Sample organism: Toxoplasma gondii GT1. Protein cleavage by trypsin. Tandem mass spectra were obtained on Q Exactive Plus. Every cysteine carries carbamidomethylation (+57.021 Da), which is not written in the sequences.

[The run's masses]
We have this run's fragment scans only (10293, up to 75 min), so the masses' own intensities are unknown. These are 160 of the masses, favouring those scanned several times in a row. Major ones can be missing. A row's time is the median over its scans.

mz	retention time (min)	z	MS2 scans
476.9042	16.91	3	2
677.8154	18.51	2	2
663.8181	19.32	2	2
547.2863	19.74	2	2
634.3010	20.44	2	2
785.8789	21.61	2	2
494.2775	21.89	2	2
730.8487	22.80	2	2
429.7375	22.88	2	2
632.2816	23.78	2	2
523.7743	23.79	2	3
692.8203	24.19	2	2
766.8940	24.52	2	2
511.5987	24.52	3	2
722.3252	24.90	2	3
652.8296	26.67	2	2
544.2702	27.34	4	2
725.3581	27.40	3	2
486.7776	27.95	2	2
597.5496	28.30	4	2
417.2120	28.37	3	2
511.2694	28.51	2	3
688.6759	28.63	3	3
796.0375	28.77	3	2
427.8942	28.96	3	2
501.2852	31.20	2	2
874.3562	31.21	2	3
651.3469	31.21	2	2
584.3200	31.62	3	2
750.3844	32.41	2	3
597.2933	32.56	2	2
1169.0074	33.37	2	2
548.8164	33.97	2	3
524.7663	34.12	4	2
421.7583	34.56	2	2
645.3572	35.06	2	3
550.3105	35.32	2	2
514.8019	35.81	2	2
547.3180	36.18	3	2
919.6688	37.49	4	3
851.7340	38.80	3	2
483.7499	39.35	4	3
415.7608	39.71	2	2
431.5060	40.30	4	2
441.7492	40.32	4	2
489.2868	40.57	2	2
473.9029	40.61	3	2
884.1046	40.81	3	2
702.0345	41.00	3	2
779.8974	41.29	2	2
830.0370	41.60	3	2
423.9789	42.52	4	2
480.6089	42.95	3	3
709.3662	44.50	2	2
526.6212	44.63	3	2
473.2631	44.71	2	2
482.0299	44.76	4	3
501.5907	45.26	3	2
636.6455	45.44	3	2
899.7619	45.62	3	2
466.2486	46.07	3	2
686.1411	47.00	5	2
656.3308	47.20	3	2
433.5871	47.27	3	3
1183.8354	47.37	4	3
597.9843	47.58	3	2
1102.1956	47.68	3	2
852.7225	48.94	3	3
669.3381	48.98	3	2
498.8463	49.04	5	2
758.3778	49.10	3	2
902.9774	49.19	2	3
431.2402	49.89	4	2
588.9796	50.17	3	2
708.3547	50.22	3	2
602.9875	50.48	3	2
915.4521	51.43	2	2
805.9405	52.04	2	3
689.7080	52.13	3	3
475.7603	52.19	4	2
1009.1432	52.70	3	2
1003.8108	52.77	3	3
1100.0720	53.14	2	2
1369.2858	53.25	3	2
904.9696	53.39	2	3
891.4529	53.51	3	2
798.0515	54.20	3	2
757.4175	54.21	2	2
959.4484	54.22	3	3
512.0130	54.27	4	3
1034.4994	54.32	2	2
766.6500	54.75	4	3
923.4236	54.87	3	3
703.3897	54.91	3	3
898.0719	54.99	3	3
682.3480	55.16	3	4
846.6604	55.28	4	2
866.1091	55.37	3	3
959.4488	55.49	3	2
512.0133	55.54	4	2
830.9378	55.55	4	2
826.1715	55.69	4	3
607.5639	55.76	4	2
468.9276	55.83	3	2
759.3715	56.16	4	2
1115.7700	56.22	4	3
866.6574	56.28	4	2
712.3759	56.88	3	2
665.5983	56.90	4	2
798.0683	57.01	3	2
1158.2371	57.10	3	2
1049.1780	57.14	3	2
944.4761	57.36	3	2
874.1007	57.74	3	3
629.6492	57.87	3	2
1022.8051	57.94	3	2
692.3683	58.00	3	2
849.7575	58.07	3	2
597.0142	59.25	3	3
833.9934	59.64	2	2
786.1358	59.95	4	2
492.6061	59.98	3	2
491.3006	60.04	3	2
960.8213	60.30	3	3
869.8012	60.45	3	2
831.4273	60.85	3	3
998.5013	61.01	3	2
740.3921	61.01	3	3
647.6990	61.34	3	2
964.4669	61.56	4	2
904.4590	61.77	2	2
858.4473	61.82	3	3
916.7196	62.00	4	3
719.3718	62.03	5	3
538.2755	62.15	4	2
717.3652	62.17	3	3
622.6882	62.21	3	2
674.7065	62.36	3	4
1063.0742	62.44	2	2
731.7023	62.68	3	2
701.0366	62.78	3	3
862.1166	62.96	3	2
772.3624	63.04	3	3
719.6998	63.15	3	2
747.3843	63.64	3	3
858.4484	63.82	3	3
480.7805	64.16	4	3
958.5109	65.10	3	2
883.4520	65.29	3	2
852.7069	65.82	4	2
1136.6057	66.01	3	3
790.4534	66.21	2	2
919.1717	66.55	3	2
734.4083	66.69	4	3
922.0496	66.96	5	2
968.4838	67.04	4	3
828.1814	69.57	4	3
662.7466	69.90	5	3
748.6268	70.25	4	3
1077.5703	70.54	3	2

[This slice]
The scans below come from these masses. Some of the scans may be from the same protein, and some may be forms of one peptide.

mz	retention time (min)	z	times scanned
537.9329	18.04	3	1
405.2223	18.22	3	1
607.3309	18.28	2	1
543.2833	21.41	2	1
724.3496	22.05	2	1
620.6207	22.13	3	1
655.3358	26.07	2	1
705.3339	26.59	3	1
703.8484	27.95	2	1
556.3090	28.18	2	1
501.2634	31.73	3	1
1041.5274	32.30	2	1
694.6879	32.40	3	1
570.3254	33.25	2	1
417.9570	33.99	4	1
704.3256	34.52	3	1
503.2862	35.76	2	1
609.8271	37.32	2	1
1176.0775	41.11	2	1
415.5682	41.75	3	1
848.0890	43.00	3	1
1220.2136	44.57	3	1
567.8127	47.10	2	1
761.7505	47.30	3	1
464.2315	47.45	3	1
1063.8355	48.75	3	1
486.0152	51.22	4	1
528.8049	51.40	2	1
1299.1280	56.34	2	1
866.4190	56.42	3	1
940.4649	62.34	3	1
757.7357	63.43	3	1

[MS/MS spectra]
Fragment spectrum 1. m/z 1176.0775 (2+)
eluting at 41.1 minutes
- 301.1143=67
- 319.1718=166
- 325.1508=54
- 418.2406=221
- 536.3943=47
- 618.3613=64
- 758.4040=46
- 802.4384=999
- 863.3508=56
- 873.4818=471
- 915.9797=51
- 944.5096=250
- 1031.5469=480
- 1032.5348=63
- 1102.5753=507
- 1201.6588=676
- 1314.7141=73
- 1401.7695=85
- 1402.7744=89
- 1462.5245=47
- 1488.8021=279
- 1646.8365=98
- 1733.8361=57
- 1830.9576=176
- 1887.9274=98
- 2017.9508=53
Likeliest peptide: DGGAYGPSGTSSIVASAAPSTVVSGR [0.99]
Protein: Zinc finger (CCCH type) motif-containing protein (TGGT1_268570, S7V581)
Fragment matches: {"802.4384": "y8", "1201.6588": "y13", "1102.5753": "y12", "1031.5469": "y11", "873.4818": "y9", "1488.8021": "y16", "944.5096": "y10", "418.2406": "y4", "1830.9576": "y20", "319.1718": "y3", "1402.7744": "y15 iso1", "1401.7695": "y15", "301.1143": "b4", "618.3613": "y6", "863.3508": "b10", "915.9797": "y20++"}

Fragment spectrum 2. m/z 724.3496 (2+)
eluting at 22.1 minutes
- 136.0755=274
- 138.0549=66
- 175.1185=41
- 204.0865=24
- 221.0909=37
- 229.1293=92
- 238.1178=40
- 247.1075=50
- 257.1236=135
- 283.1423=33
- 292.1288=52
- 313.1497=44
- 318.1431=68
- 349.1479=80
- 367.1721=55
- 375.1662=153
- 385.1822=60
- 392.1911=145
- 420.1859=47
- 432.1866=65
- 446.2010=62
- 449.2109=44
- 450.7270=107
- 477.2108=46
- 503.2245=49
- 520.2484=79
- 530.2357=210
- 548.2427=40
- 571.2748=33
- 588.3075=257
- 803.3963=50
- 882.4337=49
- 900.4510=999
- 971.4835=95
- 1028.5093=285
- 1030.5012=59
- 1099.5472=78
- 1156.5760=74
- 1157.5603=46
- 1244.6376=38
Likeliest peptide: GAYGAGAPSQPAGTSR [0.99]
Protein: Uncharacterized protein (TGGT1_230940, S7V277)
Fragment matches: {"900.4510": "y9", "1028.5093": "y11", "136.0755": "Y immonium", "588.3075": "y6", "530.2357": "b7-H2O", "392.1911": "a5", "257.1236": "int GAGA", "450.7270": "y9++", "971.4835": "y10", "349.1479": "b4", "520.2484": "a7", "1099.5472": "y12", "1156.5760": "y13", "292.1288": "b3", "803.3963": "y8", "882.4337": "y9-H2O", "420.1859": "b5", "477.2108": "b6", "449.2109": "a6", "313.1497": "int PSQ", "175.1185": "y1", "548.2427": "b7", "221.0909": "int YG", "571.2748": "y6-NH3"}

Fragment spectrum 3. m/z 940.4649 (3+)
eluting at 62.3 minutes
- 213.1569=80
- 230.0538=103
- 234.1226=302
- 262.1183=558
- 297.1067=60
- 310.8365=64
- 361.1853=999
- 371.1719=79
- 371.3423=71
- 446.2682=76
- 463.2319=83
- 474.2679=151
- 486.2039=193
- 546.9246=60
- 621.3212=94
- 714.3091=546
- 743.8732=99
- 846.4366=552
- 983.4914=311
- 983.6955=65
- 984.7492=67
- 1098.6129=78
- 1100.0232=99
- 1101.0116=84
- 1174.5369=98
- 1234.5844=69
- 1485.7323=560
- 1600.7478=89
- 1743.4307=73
Likeliest peptide: NFVLFPLCDLDPEYIHPVEGMSVK [0.90]
Protein: Dihydropteroate synthase (TGGT1_259550, A0A125YWG2)
Fragment matches: {"361.1853": "b3", "1485.7323": "y13", "262.1183": "b2", "846.4366": "y8", "714.3091": "int PLCDLD", "983.4914": "y9", "234.1226": "a2", "474.2679": "b4", "1100.0232": "y19++", "621.3212": "y11-H2O++", "1600.7478": "y14", "213.1569": "int VL", "371.1719": "int PLC"}

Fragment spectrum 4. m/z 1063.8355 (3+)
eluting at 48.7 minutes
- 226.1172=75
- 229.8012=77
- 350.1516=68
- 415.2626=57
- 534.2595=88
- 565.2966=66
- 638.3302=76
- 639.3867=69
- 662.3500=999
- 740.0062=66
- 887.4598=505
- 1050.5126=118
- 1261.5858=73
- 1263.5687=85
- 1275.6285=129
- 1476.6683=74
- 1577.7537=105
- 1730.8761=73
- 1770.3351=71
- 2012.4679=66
Likeliest peptide: MAFPSEVGPSPYYSVTGSGPQYPQPPTGYK [0.90]
Protein: Zinc finger (CCCH type) motif-containing protein (TGGT1_268570, S7V581)
Fragment matches: {"662.3500": "y6", "887.4598": "y8", "1275.6285": "y11", "1050.5126": "y9", "1577.7537": "y15", "1263.5687": "b12", "226.1172": "int PQ", "350.1516": "b3", "565.2966": "y5"}

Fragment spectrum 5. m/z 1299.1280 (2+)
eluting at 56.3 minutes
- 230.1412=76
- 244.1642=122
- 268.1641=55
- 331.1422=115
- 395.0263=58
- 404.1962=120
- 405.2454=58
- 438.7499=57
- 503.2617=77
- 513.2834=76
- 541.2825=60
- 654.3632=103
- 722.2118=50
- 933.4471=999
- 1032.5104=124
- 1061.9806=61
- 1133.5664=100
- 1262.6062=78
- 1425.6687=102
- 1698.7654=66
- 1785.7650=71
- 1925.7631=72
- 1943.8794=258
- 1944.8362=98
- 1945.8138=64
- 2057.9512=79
Likeliest peptide: CLGPILGTSCLYETVPAFDVCPK [0.99]
Protein: Dihydropteroate synthase (TGGT1_259550, A0A125YWG2)
Fragment matches: {"933.4471": "y8", "1943.8794": "y17", "1032.5104": "y9", "244.1642": "y2", "404.1962": "y3", "331.1422": "b3", "654.3632": "b6", "1425.6687": "y12", "1133.5664": "y10", "1262.6062": "y11", "503.2617": "y4", "513.2834": "a5", "1698.7654": "y14", "541.2825": "b5", "268.1641": "int LGP"}

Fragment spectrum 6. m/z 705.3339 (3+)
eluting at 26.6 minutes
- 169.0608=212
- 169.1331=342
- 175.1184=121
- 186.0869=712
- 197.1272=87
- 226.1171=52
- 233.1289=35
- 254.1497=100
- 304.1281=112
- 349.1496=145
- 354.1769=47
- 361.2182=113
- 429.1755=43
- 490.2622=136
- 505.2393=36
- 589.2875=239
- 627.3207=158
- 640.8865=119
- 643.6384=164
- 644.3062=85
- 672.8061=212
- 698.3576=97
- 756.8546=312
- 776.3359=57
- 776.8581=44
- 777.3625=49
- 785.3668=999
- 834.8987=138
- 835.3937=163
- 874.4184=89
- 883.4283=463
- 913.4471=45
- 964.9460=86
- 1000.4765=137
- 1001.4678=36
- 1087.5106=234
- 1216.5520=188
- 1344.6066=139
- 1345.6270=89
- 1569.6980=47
Likeliest peptide: ANYPVGPAGAESSQSAHESVR [0.99]
Protein: Uncharacterized protein (TGGT1_230940, S7V277)
Fragment matches: {"785.3668": "y16++", "186.0869": "b2", "883.4283": "y18++", "169.1331": "int PV-CO", "756.8546": "y15++", "589.2875": "y18+++", "1087.5106": "y10", "169.0608": "b2-NH3", "672.8061": "y13++", "1216.5520": "y11", "643.6384": "y19+++", "835.3937": "y17++ iso1", "627.3207": "y5", "349.1496": "b3", "1344.6066": "y13", "834.8987": "y17++", "1000.4765": "y9", "490.2622": "y4", "175.1184": "y1", "361.2182": "y3", "254.1497": "int PVG", "698.3576": "y6", "874.4184": "y18-H2O++", "197.1272": "int PV", "964.9460": "y19++", "644.3062": "y12++", "226.1171": "int GPA", "777.3625": "y16-NH3++ iso1", "913.4471": "y8", "776.8581": "y16-NH3++", "429.1755": "b4-NH3"}

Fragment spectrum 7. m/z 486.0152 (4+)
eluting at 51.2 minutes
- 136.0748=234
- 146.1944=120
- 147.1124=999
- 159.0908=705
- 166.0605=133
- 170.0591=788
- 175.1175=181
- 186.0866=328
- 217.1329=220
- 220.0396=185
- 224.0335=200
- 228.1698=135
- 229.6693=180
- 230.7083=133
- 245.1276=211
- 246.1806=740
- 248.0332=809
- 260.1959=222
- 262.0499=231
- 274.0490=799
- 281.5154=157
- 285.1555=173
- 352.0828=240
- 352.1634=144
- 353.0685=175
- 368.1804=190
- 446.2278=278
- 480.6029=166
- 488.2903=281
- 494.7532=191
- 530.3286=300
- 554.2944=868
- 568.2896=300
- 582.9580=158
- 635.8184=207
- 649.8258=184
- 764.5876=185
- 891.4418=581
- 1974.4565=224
Likeliest peptide: GVVHDVFHPFYLNAVVK [0.90]
Protein: Dihydropteroate synthase (TGGT1_259550, A0A125YWG2)
Fragment matches: {"147.1124": "y1", "246.1806": "y2", "891.4418": "b8", "530.3286": "y5", "568.2896": "b10++", "446.2278": "b8++", "136.0748": "Y immonium", "494.7532": "b9++", "649.8258": "b11++", "285.1555": "int NAV", "352.1634": "int VHD", "228.1698": "a3"}

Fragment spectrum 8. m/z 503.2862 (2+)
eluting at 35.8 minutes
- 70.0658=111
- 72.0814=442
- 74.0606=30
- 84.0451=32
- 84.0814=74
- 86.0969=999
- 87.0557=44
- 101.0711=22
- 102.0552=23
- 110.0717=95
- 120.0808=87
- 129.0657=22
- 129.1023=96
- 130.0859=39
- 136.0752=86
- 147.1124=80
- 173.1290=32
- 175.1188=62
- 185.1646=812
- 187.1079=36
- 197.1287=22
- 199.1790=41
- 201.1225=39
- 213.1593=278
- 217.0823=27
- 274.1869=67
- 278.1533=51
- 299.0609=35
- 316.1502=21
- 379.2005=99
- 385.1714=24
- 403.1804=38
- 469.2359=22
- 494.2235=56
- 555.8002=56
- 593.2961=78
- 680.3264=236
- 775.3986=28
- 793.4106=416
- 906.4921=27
Likeliest peptide: VIISVDTMK [0.99]
Protein: Dihydropteroate synthase (TGGT1_259550, A0A125YWG2)
Fragment matches: {"86.0969": "L/I immonium", "185.1646": "a2", "72.0814": "V immonium", "793.4106": "y7", "213.1593": "b2", "680.3264": "y6", "379.2005": "y3", "129.1023": "y1-H2O", "147.1124": "y1", "593.2961": "y5", "84.0814": "K-NH3 immonium", "494.2235": "y4", "278.1533": "y2", "201.1225": "int IS", "130.0859": "y1-NH3", "403.1804": "int SVDT", "187.1079": "int SV", "173.1290": "int IS-CO", "74.0606": "T immonium", "775.3986": "y7-H2O", "906.4921": "y8", "217.0823": "int DT", "316.1502": "int VDT"}

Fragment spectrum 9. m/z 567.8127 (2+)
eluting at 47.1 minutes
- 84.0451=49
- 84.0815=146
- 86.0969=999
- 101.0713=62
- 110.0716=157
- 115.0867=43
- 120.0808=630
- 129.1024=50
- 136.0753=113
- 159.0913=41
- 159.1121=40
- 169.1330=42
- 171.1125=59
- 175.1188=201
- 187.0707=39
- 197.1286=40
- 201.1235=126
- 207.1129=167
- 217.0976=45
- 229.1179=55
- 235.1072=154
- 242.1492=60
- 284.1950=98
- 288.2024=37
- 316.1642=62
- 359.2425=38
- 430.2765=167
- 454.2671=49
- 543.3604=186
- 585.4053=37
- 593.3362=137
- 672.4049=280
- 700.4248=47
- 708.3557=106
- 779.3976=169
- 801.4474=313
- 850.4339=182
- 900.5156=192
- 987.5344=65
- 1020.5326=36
Likeliest peptide: FSVEEIAALR [0.99]
Protein: Zinc finger (CCCH type) motif-containing protein (TGGT1_268570, S7V581)
Fragment matches: {"86.0969": "L/I immonium", "120.0808": "F immonium", "801.4474": "y7", "672.4049": "y6", "175.1188": "y1", "900.5156": "y8", "543.3604": "y5", "430.2765": "y4", "207.1129": "a2", "235.1072": "b2", "201.1235": "int VE-CO", "316.1642": "b3-H2O", "229.1179": "int VE", "84.0451": "E-H2O immonium", "217.0976": "b2-H2O", "359.2425": "y3", "288.2024": "y2"}

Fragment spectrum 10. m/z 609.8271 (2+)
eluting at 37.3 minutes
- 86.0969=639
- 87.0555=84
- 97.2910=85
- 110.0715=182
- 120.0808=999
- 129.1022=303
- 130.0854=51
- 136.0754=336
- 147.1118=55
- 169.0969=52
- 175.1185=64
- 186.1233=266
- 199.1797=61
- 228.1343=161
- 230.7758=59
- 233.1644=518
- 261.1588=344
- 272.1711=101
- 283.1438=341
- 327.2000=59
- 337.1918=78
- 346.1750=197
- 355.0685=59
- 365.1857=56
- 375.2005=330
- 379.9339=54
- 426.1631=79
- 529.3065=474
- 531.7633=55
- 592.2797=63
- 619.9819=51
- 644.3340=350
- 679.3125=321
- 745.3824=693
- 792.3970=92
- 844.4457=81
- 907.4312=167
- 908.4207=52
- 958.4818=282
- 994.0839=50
Likeliest peptide: none found

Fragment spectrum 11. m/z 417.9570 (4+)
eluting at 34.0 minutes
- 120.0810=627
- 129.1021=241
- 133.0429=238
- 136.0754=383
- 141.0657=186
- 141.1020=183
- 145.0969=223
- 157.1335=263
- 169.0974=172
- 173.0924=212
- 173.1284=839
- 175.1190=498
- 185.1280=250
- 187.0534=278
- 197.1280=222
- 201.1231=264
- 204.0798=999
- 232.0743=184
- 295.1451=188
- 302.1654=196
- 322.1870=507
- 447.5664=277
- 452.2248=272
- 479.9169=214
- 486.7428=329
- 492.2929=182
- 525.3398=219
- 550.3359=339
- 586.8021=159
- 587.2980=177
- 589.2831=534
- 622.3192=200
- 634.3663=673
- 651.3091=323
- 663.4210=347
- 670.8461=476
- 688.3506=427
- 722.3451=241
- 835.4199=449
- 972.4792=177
Likeliest peptide: CAPPASLHFVHNYR [0.99]
Protein: Dihydropteroate synthase (TGGT1_259550, A0A125YWG2)
Fragment matches: {"204.0798": "a2", "173.1284": "int SL-CO", "120.0810": "F immonium", "589.2831": "y4", "175.1190": "y1", "670.8461": "y11++", "835.4199": "y6", "688.3506": "y5", "136.0754": "Y immonium", "486.7428": "y7++", "447.5664": "y11+++", "452.2248": "y3", "201.1231": "int SL", "133.0429": "a1", "479.9169": "y12+++", "622.3192": "y10++", "295.1451": "y4++", "232.0743": "b2", "141.1020": "int AP-CO", "972.4792": "y7", "169.0974": "int AP", "586.8021": "y9++"}

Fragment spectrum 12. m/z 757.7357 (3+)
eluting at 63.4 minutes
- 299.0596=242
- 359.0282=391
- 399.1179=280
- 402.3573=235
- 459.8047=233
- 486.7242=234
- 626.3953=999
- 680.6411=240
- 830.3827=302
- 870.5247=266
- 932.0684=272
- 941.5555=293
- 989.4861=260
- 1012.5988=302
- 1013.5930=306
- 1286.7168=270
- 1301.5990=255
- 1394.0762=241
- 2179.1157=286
Likeliest peptide: RGPFDAGEAASSLAAMLPLLQR [0.90]
Protein: Leucine rich repeat protein (TGGT1_313370, S7W864)
Fragment matches: {"626.3953": "y5", "1013.5930": "y9 iso1", "830.3827": "b8", "1012.5988": "y9", "941.5555": "y8", "870.5247": "y7", "486.7242": "b10++"}

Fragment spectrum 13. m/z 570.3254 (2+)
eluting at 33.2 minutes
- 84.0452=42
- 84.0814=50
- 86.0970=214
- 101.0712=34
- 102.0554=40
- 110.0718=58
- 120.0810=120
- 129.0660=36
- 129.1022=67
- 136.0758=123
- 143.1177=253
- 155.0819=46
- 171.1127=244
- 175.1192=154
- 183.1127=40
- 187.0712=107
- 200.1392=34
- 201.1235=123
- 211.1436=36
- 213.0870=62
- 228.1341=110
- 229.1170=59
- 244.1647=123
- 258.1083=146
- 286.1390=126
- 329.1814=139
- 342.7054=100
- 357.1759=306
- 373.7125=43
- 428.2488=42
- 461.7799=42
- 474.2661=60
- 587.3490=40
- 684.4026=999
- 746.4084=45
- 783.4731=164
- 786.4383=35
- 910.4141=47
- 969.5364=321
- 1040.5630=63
Likeliest peptide: VAGEVPLAVER [0.99]
Protein: Dihydropteroate synthase (TGGT1_259550, A0A125YWG2)
Fragment matches: {"684.4026": "y6", "969.5364": "y9", "357.1759": "b4", "143.1177": "a2", "171.1127": "b2", "86.0970": "L/I immonium", "783.4731": "y7", "175.1192": "y1", "258.1083": "int AGE", "329.1814": "a4", "286.1390": "int GEV", "201.1235": "int EV-CO", "228.1341": "b3", "187.0712": "int GE", "342.7054": "y6++", "1040.5630": "y10", "474.2661": "y4", "229.1170": "int EV", "84.0452": "E-H2O immonium", "102.0554": "E immonium", "587.3490": "y5", "129.0660": "int AG", "211.1436": "int PL", "200.1392": "a3", "101.0712": "int AG-CO"}

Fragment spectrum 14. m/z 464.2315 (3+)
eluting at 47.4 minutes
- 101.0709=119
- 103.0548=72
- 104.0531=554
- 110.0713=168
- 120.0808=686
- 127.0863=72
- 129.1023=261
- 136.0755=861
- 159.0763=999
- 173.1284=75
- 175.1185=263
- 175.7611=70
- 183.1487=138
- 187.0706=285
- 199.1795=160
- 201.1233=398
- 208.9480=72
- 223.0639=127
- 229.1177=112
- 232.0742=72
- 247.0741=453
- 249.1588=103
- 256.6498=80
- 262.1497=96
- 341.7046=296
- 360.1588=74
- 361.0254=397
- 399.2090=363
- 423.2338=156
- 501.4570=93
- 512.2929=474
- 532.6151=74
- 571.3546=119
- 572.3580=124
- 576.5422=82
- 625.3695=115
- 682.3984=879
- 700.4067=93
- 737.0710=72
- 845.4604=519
Likeliest peptide: DAMDLYGLIHSR [0.99]
Protein: Casein kinase II subunit beta (TGGT1_272400, A0A125YJS7)
Fragment matches: {"159.0763": "a2", "682.3984": "y6", "136.0755": "Y immonium", "104.0531": "M immonium", "845.4604": "y7", "512.2929": "y4", "247.0741": "int MD", "201.1233": "int DL-CO", "399.2090": "y3", "341.7046": "y6++", "187.0706": "b2", "175.1185": "y1", "110.0713": "H immonium", "423.2338": "y7++", "229.1177": "int DL", "262.1497": "y2", "256.6498": "y4++", "360.1588": "int MDL"}

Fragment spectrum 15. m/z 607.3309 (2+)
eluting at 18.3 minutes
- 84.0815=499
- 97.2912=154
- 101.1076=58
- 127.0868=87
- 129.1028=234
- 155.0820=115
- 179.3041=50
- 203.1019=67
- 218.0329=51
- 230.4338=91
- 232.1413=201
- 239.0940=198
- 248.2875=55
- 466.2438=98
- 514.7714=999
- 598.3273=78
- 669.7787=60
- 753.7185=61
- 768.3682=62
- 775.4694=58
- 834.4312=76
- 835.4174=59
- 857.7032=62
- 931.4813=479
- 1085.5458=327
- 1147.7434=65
Likeliest peptide: KGPPTTATVEGR [0.90]
Protein: Dihydropteroate synthase (TGGT1_259550, A0A125YWG2)
Fragment matches: {"514.7714": "y10++", "84.0815": "K-NH3 immonium", "931.4813": "y9", "1085.5458": "y11", "232.1413": "y2", "155.0820": "int GP", "466.2438": "y9++", "127.0868": "int GP-CO", "598.3273": "precursor-H2O++", "834.4312": "y8", "203.1019": "int TT", "101.1076": "a1"}

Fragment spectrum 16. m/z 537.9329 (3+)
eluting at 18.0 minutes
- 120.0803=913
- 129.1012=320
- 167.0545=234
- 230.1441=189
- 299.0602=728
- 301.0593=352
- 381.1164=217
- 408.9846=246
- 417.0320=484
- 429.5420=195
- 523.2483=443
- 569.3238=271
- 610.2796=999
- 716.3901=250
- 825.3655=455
Likeliest peptide: VRQNAFAGSASSSSSR [0.90]
Protein: Uncharacterized protein (TGGT1_230940, S7V277)
Fragment matches: {"610.2796": "y6", "120.0803": "b2-NH3++", "825.3655": "y9", "523.2483": "y5", "569.3238": "b5", "716.3901": "b6"}

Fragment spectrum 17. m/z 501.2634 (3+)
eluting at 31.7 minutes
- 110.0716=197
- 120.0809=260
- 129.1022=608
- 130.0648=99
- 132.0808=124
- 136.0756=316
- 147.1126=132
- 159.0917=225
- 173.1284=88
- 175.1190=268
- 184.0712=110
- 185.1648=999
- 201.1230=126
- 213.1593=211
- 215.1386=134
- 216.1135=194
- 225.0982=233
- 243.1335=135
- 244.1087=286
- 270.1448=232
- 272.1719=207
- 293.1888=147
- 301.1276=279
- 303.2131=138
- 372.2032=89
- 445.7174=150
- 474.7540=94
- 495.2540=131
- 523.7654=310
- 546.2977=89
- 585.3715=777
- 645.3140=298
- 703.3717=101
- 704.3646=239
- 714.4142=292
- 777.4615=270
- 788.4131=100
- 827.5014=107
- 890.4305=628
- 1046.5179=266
Likeliest peptide: LVGWGVGESAQDRK [0.99]
Protein: Dihydropteroate synthase (TGGT1_259550, A0A125YWG2)
Fragment matches: {"185.1648": "a2", "890.4305": "y8", "129.1022": "y1-H2O", "523.7654": "y10++", "645.3140": "y12++", "301.1276": "int GWG", "1046.5179": "y10", "704.3646": "y6", "159.0917": "W immonium", "213.1593": "b2", "445.7174": "y8++", "303.2131": "y2", "147.1126": "y1", "495.2540": "y9++", "546.2977": "y4"}

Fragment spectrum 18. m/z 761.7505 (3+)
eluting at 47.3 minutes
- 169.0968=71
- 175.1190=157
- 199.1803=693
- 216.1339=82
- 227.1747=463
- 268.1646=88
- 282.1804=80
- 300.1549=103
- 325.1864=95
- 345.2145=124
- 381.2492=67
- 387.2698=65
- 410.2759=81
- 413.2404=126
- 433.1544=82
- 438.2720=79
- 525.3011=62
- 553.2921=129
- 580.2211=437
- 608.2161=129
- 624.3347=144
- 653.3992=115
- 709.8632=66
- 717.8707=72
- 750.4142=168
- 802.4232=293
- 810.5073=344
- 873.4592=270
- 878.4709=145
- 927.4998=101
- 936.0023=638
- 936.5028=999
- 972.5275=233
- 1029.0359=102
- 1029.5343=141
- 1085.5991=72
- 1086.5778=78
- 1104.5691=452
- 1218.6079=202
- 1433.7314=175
Likeliest peptide: ILADPGLGISKNPEQSFELVR [0.99]
Protein: Dihydropteroate synthase (TGGT1_259550, A0A125YWG2)
Fragment matches: {"936.5028": "y17++ iso1", "199.1803": "a2", "936.0023": "y17++", "227.1747": "b2", "1104.5691": "y9", "802.4232": "y14++", "1218.6079": "y10", "1433.7314": "y12", "750.4142": "y6", "175.1190": "y1", "878.4709": "y7", "1029.5343": "y19++ iso1", "413.2404": "b4", "300.1549": "int LAD", "1029.0359": "y19++", "927.4998": "y17-NH3++", "325.1864": "int PGLG", "268.1646": "int PGL", "216.1339": "int SK", "438.2720": "int PGLGI", "387.2698": "y3", "525.3011": "int PGLGIS"}

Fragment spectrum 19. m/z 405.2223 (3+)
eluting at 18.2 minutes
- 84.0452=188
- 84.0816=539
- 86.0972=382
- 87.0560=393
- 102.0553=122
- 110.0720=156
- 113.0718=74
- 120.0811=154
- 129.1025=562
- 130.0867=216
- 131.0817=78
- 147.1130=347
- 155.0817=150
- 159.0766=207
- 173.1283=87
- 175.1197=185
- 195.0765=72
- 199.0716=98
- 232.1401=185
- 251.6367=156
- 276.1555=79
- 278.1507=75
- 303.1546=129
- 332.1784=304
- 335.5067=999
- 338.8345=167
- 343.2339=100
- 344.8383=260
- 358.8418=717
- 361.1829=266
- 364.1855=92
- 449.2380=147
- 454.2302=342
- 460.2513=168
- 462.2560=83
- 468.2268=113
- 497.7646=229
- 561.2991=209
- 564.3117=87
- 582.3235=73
Likeliest peptide: KGPPTTATVEGR [0.90]
Protein: Dihydropteroate synthase (TGGT1_259550, A0A125YWG2)
Fragment matches: {"84.0816": "K-NH3 immonium", "361.1829": "y3", "561.2991": "y5", "84.0452": "E-H2O immonium", "175.1197": "y1", "232.1401": "y2", "460.2513": "y4", "102.0553": "E immonium", "564.3117": "b6-H2O", "582.3235": "b6"}

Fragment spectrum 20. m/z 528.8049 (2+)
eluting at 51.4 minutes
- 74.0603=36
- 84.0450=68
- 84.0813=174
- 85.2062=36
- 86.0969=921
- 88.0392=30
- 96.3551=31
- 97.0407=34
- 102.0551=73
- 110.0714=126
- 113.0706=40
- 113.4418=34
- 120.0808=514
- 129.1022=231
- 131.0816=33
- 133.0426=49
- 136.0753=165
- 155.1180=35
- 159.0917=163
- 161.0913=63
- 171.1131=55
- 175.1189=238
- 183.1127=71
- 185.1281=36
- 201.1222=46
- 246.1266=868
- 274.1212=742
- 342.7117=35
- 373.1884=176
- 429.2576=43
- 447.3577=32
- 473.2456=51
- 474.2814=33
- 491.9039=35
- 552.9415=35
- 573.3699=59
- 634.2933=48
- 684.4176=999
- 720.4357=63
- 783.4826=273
Likeliest peptide: CLVPLWLR [0.90]
Protein: Leucine rich repeat protein (TGGT1_313370, S7W864)
Fragment matches: {"684.4176": "y5", "86.0969": "L/I immonium", "246.1266": "a2", "274.1212": "b2", "783.4826": "y6", "175.1189": "y1", "373.1884": "b3", "159.0917": "W immonium", "133.0426": "a1", "342.7117": "y5++", "474.2814": "y3"}

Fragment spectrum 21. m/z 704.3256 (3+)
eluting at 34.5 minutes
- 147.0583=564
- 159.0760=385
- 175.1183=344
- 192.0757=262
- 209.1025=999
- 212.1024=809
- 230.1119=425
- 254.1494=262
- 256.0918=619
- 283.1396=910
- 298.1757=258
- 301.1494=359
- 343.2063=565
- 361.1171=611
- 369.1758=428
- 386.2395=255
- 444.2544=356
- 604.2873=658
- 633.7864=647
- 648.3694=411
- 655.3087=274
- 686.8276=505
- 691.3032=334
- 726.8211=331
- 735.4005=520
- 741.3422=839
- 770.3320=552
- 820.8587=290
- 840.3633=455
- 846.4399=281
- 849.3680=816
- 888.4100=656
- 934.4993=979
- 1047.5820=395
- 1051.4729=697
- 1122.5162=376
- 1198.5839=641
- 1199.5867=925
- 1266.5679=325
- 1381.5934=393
Likeliest peptide: AASALGTSADGSAYFHCTPAR [0.99]
Protein: Leucine rich repeat protein (TGGT1_313370, S7W864)
Fragment matches: {"283.1396": "b4-H2O", "741.3422": "y6", "849.3680": "y16++", "212.1024": "b3-H2O", "1051.4729": "y8", "604.2873": "y5", "888.4100": "y7", "633.7864": "y11++", "343.2063": "y3", "770.3320": "y14++", "840.3633": "y16-H2O++", "230.1119": "b3", "1381.5934": "y12", "159.0760": "int AS", "1122.5162": "y9", "301.1494": "b4", "444.2544": "y4", "175.1183": "y1", "691.3032": "y12++", "726.8211": "y13++", "1266.5679": "y11", "820.8587": "y15++"}

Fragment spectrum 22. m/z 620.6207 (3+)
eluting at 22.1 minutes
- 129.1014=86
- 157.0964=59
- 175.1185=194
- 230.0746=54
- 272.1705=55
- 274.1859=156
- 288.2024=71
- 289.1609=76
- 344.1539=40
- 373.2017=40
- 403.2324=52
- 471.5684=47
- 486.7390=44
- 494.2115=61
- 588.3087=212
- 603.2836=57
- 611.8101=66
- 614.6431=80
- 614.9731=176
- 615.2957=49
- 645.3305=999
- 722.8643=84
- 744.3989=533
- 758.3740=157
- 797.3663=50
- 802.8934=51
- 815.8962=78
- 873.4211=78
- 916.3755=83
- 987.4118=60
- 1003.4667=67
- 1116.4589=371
Likeliest peptide: GGDDATRENAEVGGQEVR [0.99]
Protein: Leucine rich repeat protein (TGGT1_313370, S7W864)
Fragment matches: {"645.3305": "y6", "744.3989": "y7", "1116.4589": "b11", "588.3087": "y5", "175.1185": "y1", "758.3740": "y14++", "274.1859": "y2", "129.1014": "int VG-CO", "722.8643": "y13++", "916.3755": "b9", "815.8962": "y15++", "873.4211": "y16++", "494.2115": "b10++", "987.4118": "b10", "157.0964": "int VG", "230.0746": "b3", "403.2324": "y3"}

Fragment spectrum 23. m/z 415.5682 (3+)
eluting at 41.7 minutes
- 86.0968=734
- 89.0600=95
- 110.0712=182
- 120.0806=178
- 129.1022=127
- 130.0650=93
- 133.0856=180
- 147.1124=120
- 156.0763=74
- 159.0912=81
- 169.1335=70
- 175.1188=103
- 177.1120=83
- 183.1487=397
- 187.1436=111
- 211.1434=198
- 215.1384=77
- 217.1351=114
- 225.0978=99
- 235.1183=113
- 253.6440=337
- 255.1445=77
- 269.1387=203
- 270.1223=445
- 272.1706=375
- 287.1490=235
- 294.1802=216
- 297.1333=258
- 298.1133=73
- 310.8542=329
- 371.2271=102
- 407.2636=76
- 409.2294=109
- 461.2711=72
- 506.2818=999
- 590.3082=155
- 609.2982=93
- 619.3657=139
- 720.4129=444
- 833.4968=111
Likeliest peptide: QWPLTLPHPR [0.99]
Protein: Dihydropteroate synthase (TGGT1_259550, A0A125YWG2)
Fragment matches: {"506.2818": "y4", "86.0968": "L/I immonium", "720.4129": "y6", "183.1487": "int PL-CO", "272.1706": "y2", "253.6440": "y4++", "310.8542": "y8+++", "297.1333": "b2-H2O", "287.1490": "a2", "211.1434": "int PL", "110.0712": "H immonium", "619.3657": "y5", "235.1183": "int PH", "187.1436": "int LT-CO", "833.4968": "y7", "409.2294": "y3", "175.1188": "y1", "609.2982": "b5-NH3", "159.0912": "W immonium", "215.1384": "int LT", "255.1445": "y2-NH3"}

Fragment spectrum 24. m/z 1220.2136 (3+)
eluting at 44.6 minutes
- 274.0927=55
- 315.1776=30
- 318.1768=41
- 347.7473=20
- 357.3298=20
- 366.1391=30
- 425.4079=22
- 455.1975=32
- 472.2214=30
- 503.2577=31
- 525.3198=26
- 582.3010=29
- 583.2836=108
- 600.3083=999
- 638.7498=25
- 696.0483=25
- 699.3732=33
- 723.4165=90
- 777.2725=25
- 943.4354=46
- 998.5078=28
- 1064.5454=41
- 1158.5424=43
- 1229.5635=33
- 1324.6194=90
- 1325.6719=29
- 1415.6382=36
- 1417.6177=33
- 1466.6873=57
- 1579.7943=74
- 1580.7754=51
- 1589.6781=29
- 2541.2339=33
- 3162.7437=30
Likeliest peptide: TGRPLPTPEDMEAALNDCTSSGEATNEDVPGQGNK [0.90]
Protein: Dihydropteroate synthase (TGGT1_259550, A0A125YWG2)
Fragment matches: {"600.3083": "y6", "583.2836": "y6-NH3", "723.4165": "b7", "1324.6194": "b12", "1579.7943": "b15", "1466.6873": "b14", "943.4354": "y9", "1158.5424": "y11", "1064.5454": "b10", "318.1768": "y3", "1415.6382": "y14", "1229.5635": "y12", "699.3732": "y7", "503.2577": "y5", "472.2214": "y9++", "315.1776": "b3", "1589.6781": "y16", "525.3198": "b5"}

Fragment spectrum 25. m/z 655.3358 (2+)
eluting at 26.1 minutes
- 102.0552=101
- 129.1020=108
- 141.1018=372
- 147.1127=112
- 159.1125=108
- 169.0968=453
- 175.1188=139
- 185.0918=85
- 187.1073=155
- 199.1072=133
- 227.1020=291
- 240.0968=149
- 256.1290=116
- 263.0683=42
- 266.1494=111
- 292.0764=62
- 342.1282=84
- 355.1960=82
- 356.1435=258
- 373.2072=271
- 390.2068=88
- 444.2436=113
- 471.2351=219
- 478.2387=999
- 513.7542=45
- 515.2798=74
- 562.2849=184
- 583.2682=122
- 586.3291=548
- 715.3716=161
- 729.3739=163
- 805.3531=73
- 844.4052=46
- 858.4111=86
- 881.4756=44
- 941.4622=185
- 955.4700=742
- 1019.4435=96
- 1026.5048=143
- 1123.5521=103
Likeliest peptide: VSPAPEDVAAPEK [0.99]
Protein: Uncharacterized protein (TGGT1_230940, S7V277)
Fragment matches: {"478.2387": "y9++", "955.4700": "y9", "169.0968": "b2-H2O", "227.1020": "int PE", "373.2072": "y3", "562.2849": "y11++", "729.3739": "y7", "187.1073": "b2", "1026.5048": "y10", "199.1072": "int PE-CO", "583.2682": "int PEDVAA", "256.1290": "int SPA", "444.2436": "y4", "147.1127": "y1", "266.1494": "b3-H2O", "159.1125": "a2", "129.1020": "y1-H2O", "1123.5521": "y11", "102.0552": "E immonium", "858.4111": "y8", "185.0918": "int SP", "342.1282": "int PED", "355.1960": "b4", "515.2798": "y5", "513.7542": "y10++"}

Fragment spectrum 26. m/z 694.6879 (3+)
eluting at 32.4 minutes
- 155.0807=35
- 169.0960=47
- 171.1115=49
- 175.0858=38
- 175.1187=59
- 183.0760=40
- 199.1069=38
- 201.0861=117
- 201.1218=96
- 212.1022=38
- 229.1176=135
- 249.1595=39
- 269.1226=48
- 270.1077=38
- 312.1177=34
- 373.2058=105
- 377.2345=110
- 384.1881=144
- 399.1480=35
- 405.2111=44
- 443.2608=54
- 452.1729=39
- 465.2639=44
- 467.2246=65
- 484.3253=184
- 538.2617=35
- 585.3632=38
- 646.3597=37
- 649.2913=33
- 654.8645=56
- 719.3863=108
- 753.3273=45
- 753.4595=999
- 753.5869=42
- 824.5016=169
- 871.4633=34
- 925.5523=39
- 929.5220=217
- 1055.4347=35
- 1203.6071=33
Likeliest peptide: EAESASAGAPTGQTAPATPVLR [0.90]
Protein: Uncharacterized protein (TGGT1_230940, S7V277)
Fragment matches: {"753.4595": "y7", "484.3253": "y4", "824.5016": "y8", "384.1881": "int PTGQ", "201.0861": "b2", "377.2345": "y7++", "175.1187": "y1", "654.8645": "y13++", "171.1115": "int PT-CO", "169.0960": "int AP", "183.0760": "b2-H2O", "925.5523": "y9", "199.1069": "int PT", "585.3632": "y5", "646.3597": "y13-NH3++", "399.1480": "b4-H2O", "312.1177": "b3-H2O"}

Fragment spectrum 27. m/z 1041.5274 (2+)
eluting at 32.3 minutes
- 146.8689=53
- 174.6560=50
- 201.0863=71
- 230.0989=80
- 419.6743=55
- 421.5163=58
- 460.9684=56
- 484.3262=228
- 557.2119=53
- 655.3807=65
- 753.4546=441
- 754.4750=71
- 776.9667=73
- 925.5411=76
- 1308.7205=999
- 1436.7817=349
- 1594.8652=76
Same neutral mass as scan 26, in a different charge state and at about the same time. The peaks in common include that scan's b2, y4, y7 and y9.
Likeliest peptide: EAESASAGAPTGQTAPATPVLR [0.90]
Protein: Uncharacterized protein (TGGT1_230940, S7V277)
Fragment matches: {"1308.7205": "y13", "753.4546": "y7", "1436.7817": "y15", "484.3262": "y4", "1594.8652": "y17", "925.5411": "y9", "201.0863": "b2", "557.2119": "b6-H2O"}

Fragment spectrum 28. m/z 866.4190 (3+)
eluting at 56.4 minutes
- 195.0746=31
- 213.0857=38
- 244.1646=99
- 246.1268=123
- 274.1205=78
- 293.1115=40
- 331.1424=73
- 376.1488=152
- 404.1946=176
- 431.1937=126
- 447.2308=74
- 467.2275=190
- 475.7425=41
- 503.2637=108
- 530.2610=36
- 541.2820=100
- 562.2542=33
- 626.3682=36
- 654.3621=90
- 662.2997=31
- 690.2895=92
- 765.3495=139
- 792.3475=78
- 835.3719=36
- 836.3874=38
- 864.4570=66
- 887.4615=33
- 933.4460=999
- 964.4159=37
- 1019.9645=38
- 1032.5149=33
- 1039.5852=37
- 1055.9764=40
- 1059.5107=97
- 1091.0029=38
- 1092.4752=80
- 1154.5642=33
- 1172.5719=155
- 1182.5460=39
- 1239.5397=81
The same neutral mass as scan 5, at another charge and at about the same time. Recurring here: scan 5's b3, b5, b6, y2, y3, y4, y8 and y9.
Likeliest peptide: CLGPILGTSCLYETVPAFDVCPK [0.99]
Protein: Dihydropteroate synthase (TGGT1_259550, A0A125YWG2)
Fragment matches: {"933.4460": "y8", "467.2275": "y8++", "404.1946": "y3", "1172.5719": "b11", "765.3495": "y6", "431.1937": "int PAFD", "246.1268": "a2", "503.2637": "y4", "541.2820": "b5", "244.1646": "y2", "690.2895": "int PAFDVC", "654.3621": "b6", "274.1205": "b2", "331.1424": "b3", "293.1115": "int YE", "836.3874": "y7", "530.2610": "int PAFDV", "626.3682": "a6", "1032.5149": "y9", "1154.5642": "b11-H2O"}
Likely also present: TVHTGPSIACSTAAALEWNEKFQECIDQSGR, charge 4, m/z 866.66; its peaks: y4 447.2308, y5 562.2542, y7 835.3719, b9 864.4570, y8 964.4159, y9 1092.4752, y10 1239.5397

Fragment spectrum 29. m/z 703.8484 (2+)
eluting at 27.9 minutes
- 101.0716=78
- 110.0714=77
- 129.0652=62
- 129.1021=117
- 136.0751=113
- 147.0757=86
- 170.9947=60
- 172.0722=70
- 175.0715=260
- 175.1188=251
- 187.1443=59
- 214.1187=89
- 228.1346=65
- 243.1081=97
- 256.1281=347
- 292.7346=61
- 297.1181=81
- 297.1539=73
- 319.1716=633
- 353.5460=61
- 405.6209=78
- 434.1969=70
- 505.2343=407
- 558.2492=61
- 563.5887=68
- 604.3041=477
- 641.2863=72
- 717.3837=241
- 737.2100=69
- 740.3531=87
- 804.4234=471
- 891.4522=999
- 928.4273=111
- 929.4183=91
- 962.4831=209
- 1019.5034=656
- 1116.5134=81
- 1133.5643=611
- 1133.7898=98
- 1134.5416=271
Likeliest peptide: SSVNGASSLVADGSR [0.99]
Protein: Leucine rich repeat protein (TGGT1_313370, S7W864)
Fragment matches: {"891.4522": "y9", "1019.5034": "y11", "319.1716": "y3", "1133.5643": "y12", "604.3041": "y6", "804.4234": "y8", "505.2343": "y5", "256.1281": "b3-H2O", "175.0715": "b2", "175.1188": "y1", "717.3837": "y7", "962.4831": "y10", "243.1081": "int NGA", "214.1187": "int VN", "147.0757": "a2", "1116.5134": "y12-NH3", "101.0716": "int GA-CO", "434.1969": "y4", "172.0722": "int NG", "129.0652": "int GA"}

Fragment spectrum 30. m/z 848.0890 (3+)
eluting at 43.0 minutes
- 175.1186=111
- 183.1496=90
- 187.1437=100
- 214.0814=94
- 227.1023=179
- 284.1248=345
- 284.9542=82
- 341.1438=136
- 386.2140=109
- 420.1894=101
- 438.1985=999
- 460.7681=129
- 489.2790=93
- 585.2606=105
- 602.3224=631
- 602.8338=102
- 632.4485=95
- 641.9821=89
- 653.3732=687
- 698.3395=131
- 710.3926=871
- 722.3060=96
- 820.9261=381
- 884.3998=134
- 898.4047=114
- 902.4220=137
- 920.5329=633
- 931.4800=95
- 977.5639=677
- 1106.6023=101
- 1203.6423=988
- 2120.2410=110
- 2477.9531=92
Likeliest peptide: SGSVSGGALGEPGPADPEGPLGPGLGGPR [0.90]
Protein: Leucine rich repeat protein (TGGT1_313370, S7W864)
Fragment matches: {"438.1985": "int PGPAD", "1203.6423": "y13", "710.3926": "y8", "653.3732": "y7", "977.5639": "y11", "920.5329": "y10", "602.3224": "y13++", "820.9261": "y18++", "284.1248": "int GEP", "227.1023": "int EP", "902.4220": "b11", "341.1438": "int GEPG", "884.3998": "b11-H2O", "698.3395": "b9-H2O", "460.7681": "y10++", "175.1186": "y1", "386.2140": "y4", "585.2606": "b8-H2O", "1106.6023": "y12", "214.0814": "b3-H2O", "489.2790": "y11++"}

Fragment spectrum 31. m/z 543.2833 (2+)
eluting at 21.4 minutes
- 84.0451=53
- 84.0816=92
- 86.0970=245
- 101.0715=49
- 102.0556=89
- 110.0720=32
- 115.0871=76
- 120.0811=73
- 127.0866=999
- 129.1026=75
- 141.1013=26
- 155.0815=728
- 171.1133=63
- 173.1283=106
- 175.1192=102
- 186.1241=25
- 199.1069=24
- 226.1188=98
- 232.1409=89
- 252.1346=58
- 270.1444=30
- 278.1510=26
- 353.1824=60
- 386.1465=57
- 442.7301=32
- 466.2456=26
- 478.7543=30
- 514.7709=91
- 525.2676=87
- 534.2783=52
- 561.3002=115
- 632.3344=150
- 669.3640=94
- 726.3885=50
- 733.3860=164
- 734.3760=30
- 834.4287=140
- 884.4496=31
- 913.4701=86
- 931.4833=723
Against scan 19, this peptide measures about 128.09 Da lighter. Shared peaks include that scan's y1, y2 and y5.
Likeliest peptide: GPPTTATVEGR [0.99]
Protein: Dihydropteroate synthase (TGGT1_259550, A0A125YWG2)
Fragment matches: {"127.0866": "a2", "155.0815": "b2", "931.4833": "y9", "733.3860": "y7", "632.3344": "y6", "834.4287": "y8", "561.3002": "y5", "175.1192": "y1", "514.7709": "y10++", "232.1409": "y2", "102.0556": "E immonium", "525.2676": "b6", "913.4701": "y9-H2O", "171.1133": "int PT-CO", "353.1824": "b4", "252.1346": "b3", "84.0451": "E-H2O immonium", "534.2783": "precursor-H2O++", "466.2456": "y9++", "199.1069": "int PT"}

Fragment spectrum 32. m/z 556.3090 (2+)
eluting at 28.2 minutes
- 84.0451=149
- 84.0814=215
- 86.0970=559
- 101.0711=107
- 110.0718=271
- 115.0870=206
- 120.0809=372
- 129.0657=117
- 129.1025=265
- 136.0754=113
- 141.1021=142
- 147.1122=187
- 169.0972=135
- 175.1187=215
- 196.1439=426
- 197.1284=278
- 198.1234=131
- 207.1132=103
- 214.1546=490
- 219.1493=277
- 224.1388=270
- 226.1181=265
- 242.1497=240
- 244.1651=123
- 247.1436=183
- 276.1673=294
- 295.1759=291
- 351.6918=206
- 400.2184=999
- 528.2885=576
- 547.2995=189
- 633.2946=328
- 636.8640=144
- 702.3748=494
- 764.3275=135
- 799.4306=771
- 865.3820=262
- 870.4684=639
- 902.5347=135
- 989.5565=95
Likeliest peptide: QIAPPTVETR [0.99]
Protein: Leucine rich repeat protein (TGGT1_313370, S7W864)
Fragment matches: {"400.2184": "y7++", "799.4306": "y7", "870.4684": "y8", "86.0970": "L/I immonium", "702.3748": "y6", "214.1546": "a2", "276.1673": "y2", "295.1759": "b3-H2O", "224.1388": "b2-H2O", "242.1497": "b2", "175.1187": "y1", "351.6918": "y6++", "547.2995": "precursor-H2O++", "84.0451": "E-H2O immonium", "141.1021": "int AP-CO", "169.0972": "int AP", "101.0711": "a1"}

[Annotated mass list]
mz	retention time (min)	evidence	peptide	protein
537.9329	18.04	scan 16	VRQNAFAGSASSSSSR	Uncharacterized protein (S7V277)
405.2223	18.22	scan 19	KGPPTTATVEGR	Dihydropteroate synthase (A0A125YWG2)
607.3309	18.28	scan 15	KGPPTTATVEGR	Dihydropteroate synthase (A0A125YWG2)
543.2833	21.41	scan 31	GPPTTATVEGR	Dihydropteroate synthase (A0A125YWG2)
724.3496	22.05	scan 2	GAYGAGAPSQPAGTSR	Uncharacterized protein (S7V277)
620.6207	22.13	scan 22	GGDDATRENAEVGGQEVR	Leucine rich repeat protein (S7W864)
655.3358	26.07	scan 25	VSPAPEDVAAPEK	Uncharacterized protein (S7V277)
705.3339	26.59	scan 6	ANYPVGPAGAESSQSAHESVR	Uncharacterized protein (S7V277)
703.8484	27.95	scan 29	SSVNGASSLVADGSR	Leucine rich repeat protein (S7W864)
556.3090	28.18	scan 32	QIAPPTVETR	Leucine rich repeat protein (S7W864)
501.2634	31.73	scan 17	LVGWGVGESAQDRK	Dihydropteroate synthase (A0A125YWG2)
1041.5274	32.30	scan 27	EAESASAGAPTGQTAPATPVLR	Uncharacterized protein (S7V277)
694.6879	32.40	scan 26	EAESASAGAPTGQTAPATPVLR	Uncharacterized protein (S7V277)
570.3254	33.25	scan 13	VAGEVPLAVER	Dihydropteroate synthase (A0A125YWG2)
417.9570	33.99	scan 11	CAPPASLHFVHNYR	Dihydropteroate synthase (A0A125YWG2)
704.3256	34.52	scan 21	AASALGTSADGSAYFHCTPAR	Leucine rich repeat protein (S7W864)
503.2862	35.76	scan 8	VIISVDTMK	Dihydropteroate synthase (A0A125YWG2)
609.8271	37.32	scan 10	unlabelled	-
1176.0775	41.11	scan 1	DGGAYGPSGTSSIVASAAPSTVVSGR	Zinc finger (CCCH type) motif-containing protein (S7V581)
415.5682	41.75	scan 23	QWPLTLPHPR	Dihydropteroate synthase (A0A125YWG2)
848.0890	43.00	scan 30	SGSVSGGALGEPGPADPEGPLGPGLGGPR	Leucine rich repeat protein (S7W864)
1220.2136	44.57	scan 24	TGRPLPTPEDMEAALNDCTSSGEATNEDVPGQGNK	Dihydropteroate synthase (A0A125YWG2)
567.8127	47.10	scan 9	FSVEEIAALR	Zinc finger (CCCH type) motif-containing protein (S7V581)
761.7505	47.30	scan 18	ILADPGLGISKNPEQSFELVR	Dihydropteroate synthase (A0A125YWG2)
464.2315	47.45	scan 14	DAMDLYGLIHSR	Casein kinase II subunit beta (A0A125YJS7)
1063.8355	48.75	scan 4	MAFPSEVGPSPYYSVTGSGPQYPQPPTGYK	Zinc finger (CCCH type) motif-containing protein (S7V581)
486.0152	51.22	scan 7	GVVHDVFHPFYLNAVVK	Dihydropteroate synthase (A0A125YWG2)
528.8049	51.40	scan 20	CLVPLWLR	Leucine rich repeat protein (S7W864)
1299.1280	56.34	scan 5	CLGPILGTSCLYETVPAFDVCPK	Dihydropteroate synthase (A0A125YWG2)
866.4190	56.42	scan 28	CLGPILGTSCLYETVPAFDVCPK	Dihydropteroate synthase (A0A125YWG2)
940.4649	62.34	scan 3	NFVLFPLCDLDPEYIHPVEGMSVK	Dihydropteroate synthase (A0A125YWG2)
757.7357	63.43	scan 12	RGPFDAGEAASSLAAMLPLLQR	Leucine rich repeat protein (S7W864)

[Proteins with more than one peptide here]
- Scans 1, 4 and 9: 3 peptides of Zinc finger (CCCH type) motif-containing protein (TGGT1_268570, S7V581). These scans cover residues 106-135, 166-175 and 199-224 of its 449 residues.
- Scans 2, 6, 16, 25, 26 and 27: 5 peptides of Uncharacterized protein (TGGT1_230940, S7V277). These scans cover residues 24-39, 416-450 and 766-802 of its 1523 residues.
- Scans 3, 5, 7, 8, 11, 13, 15, 17, 18, 19, 23, 24, 28 and 31: 12 peptides of Dihydropteroate synthase (TGGT1_259550, A0A125YWG2). These scans cover residues 124-163, 185-219, 270-279, 284-307, 353-366, 495-505, 523-531, 618-638 and 662-686 of its 748 residues.
- Scans 12, 20, 21, 22, 29, 30 and 32: 7 peptides of Leucine rich repeat protein (TGGT1_313370, S7W864). These scans cover residues 30-44, 284-291, 351-371, 556-573, 925-934, 1181-1209 and 1307-1328 of its 1687 residues.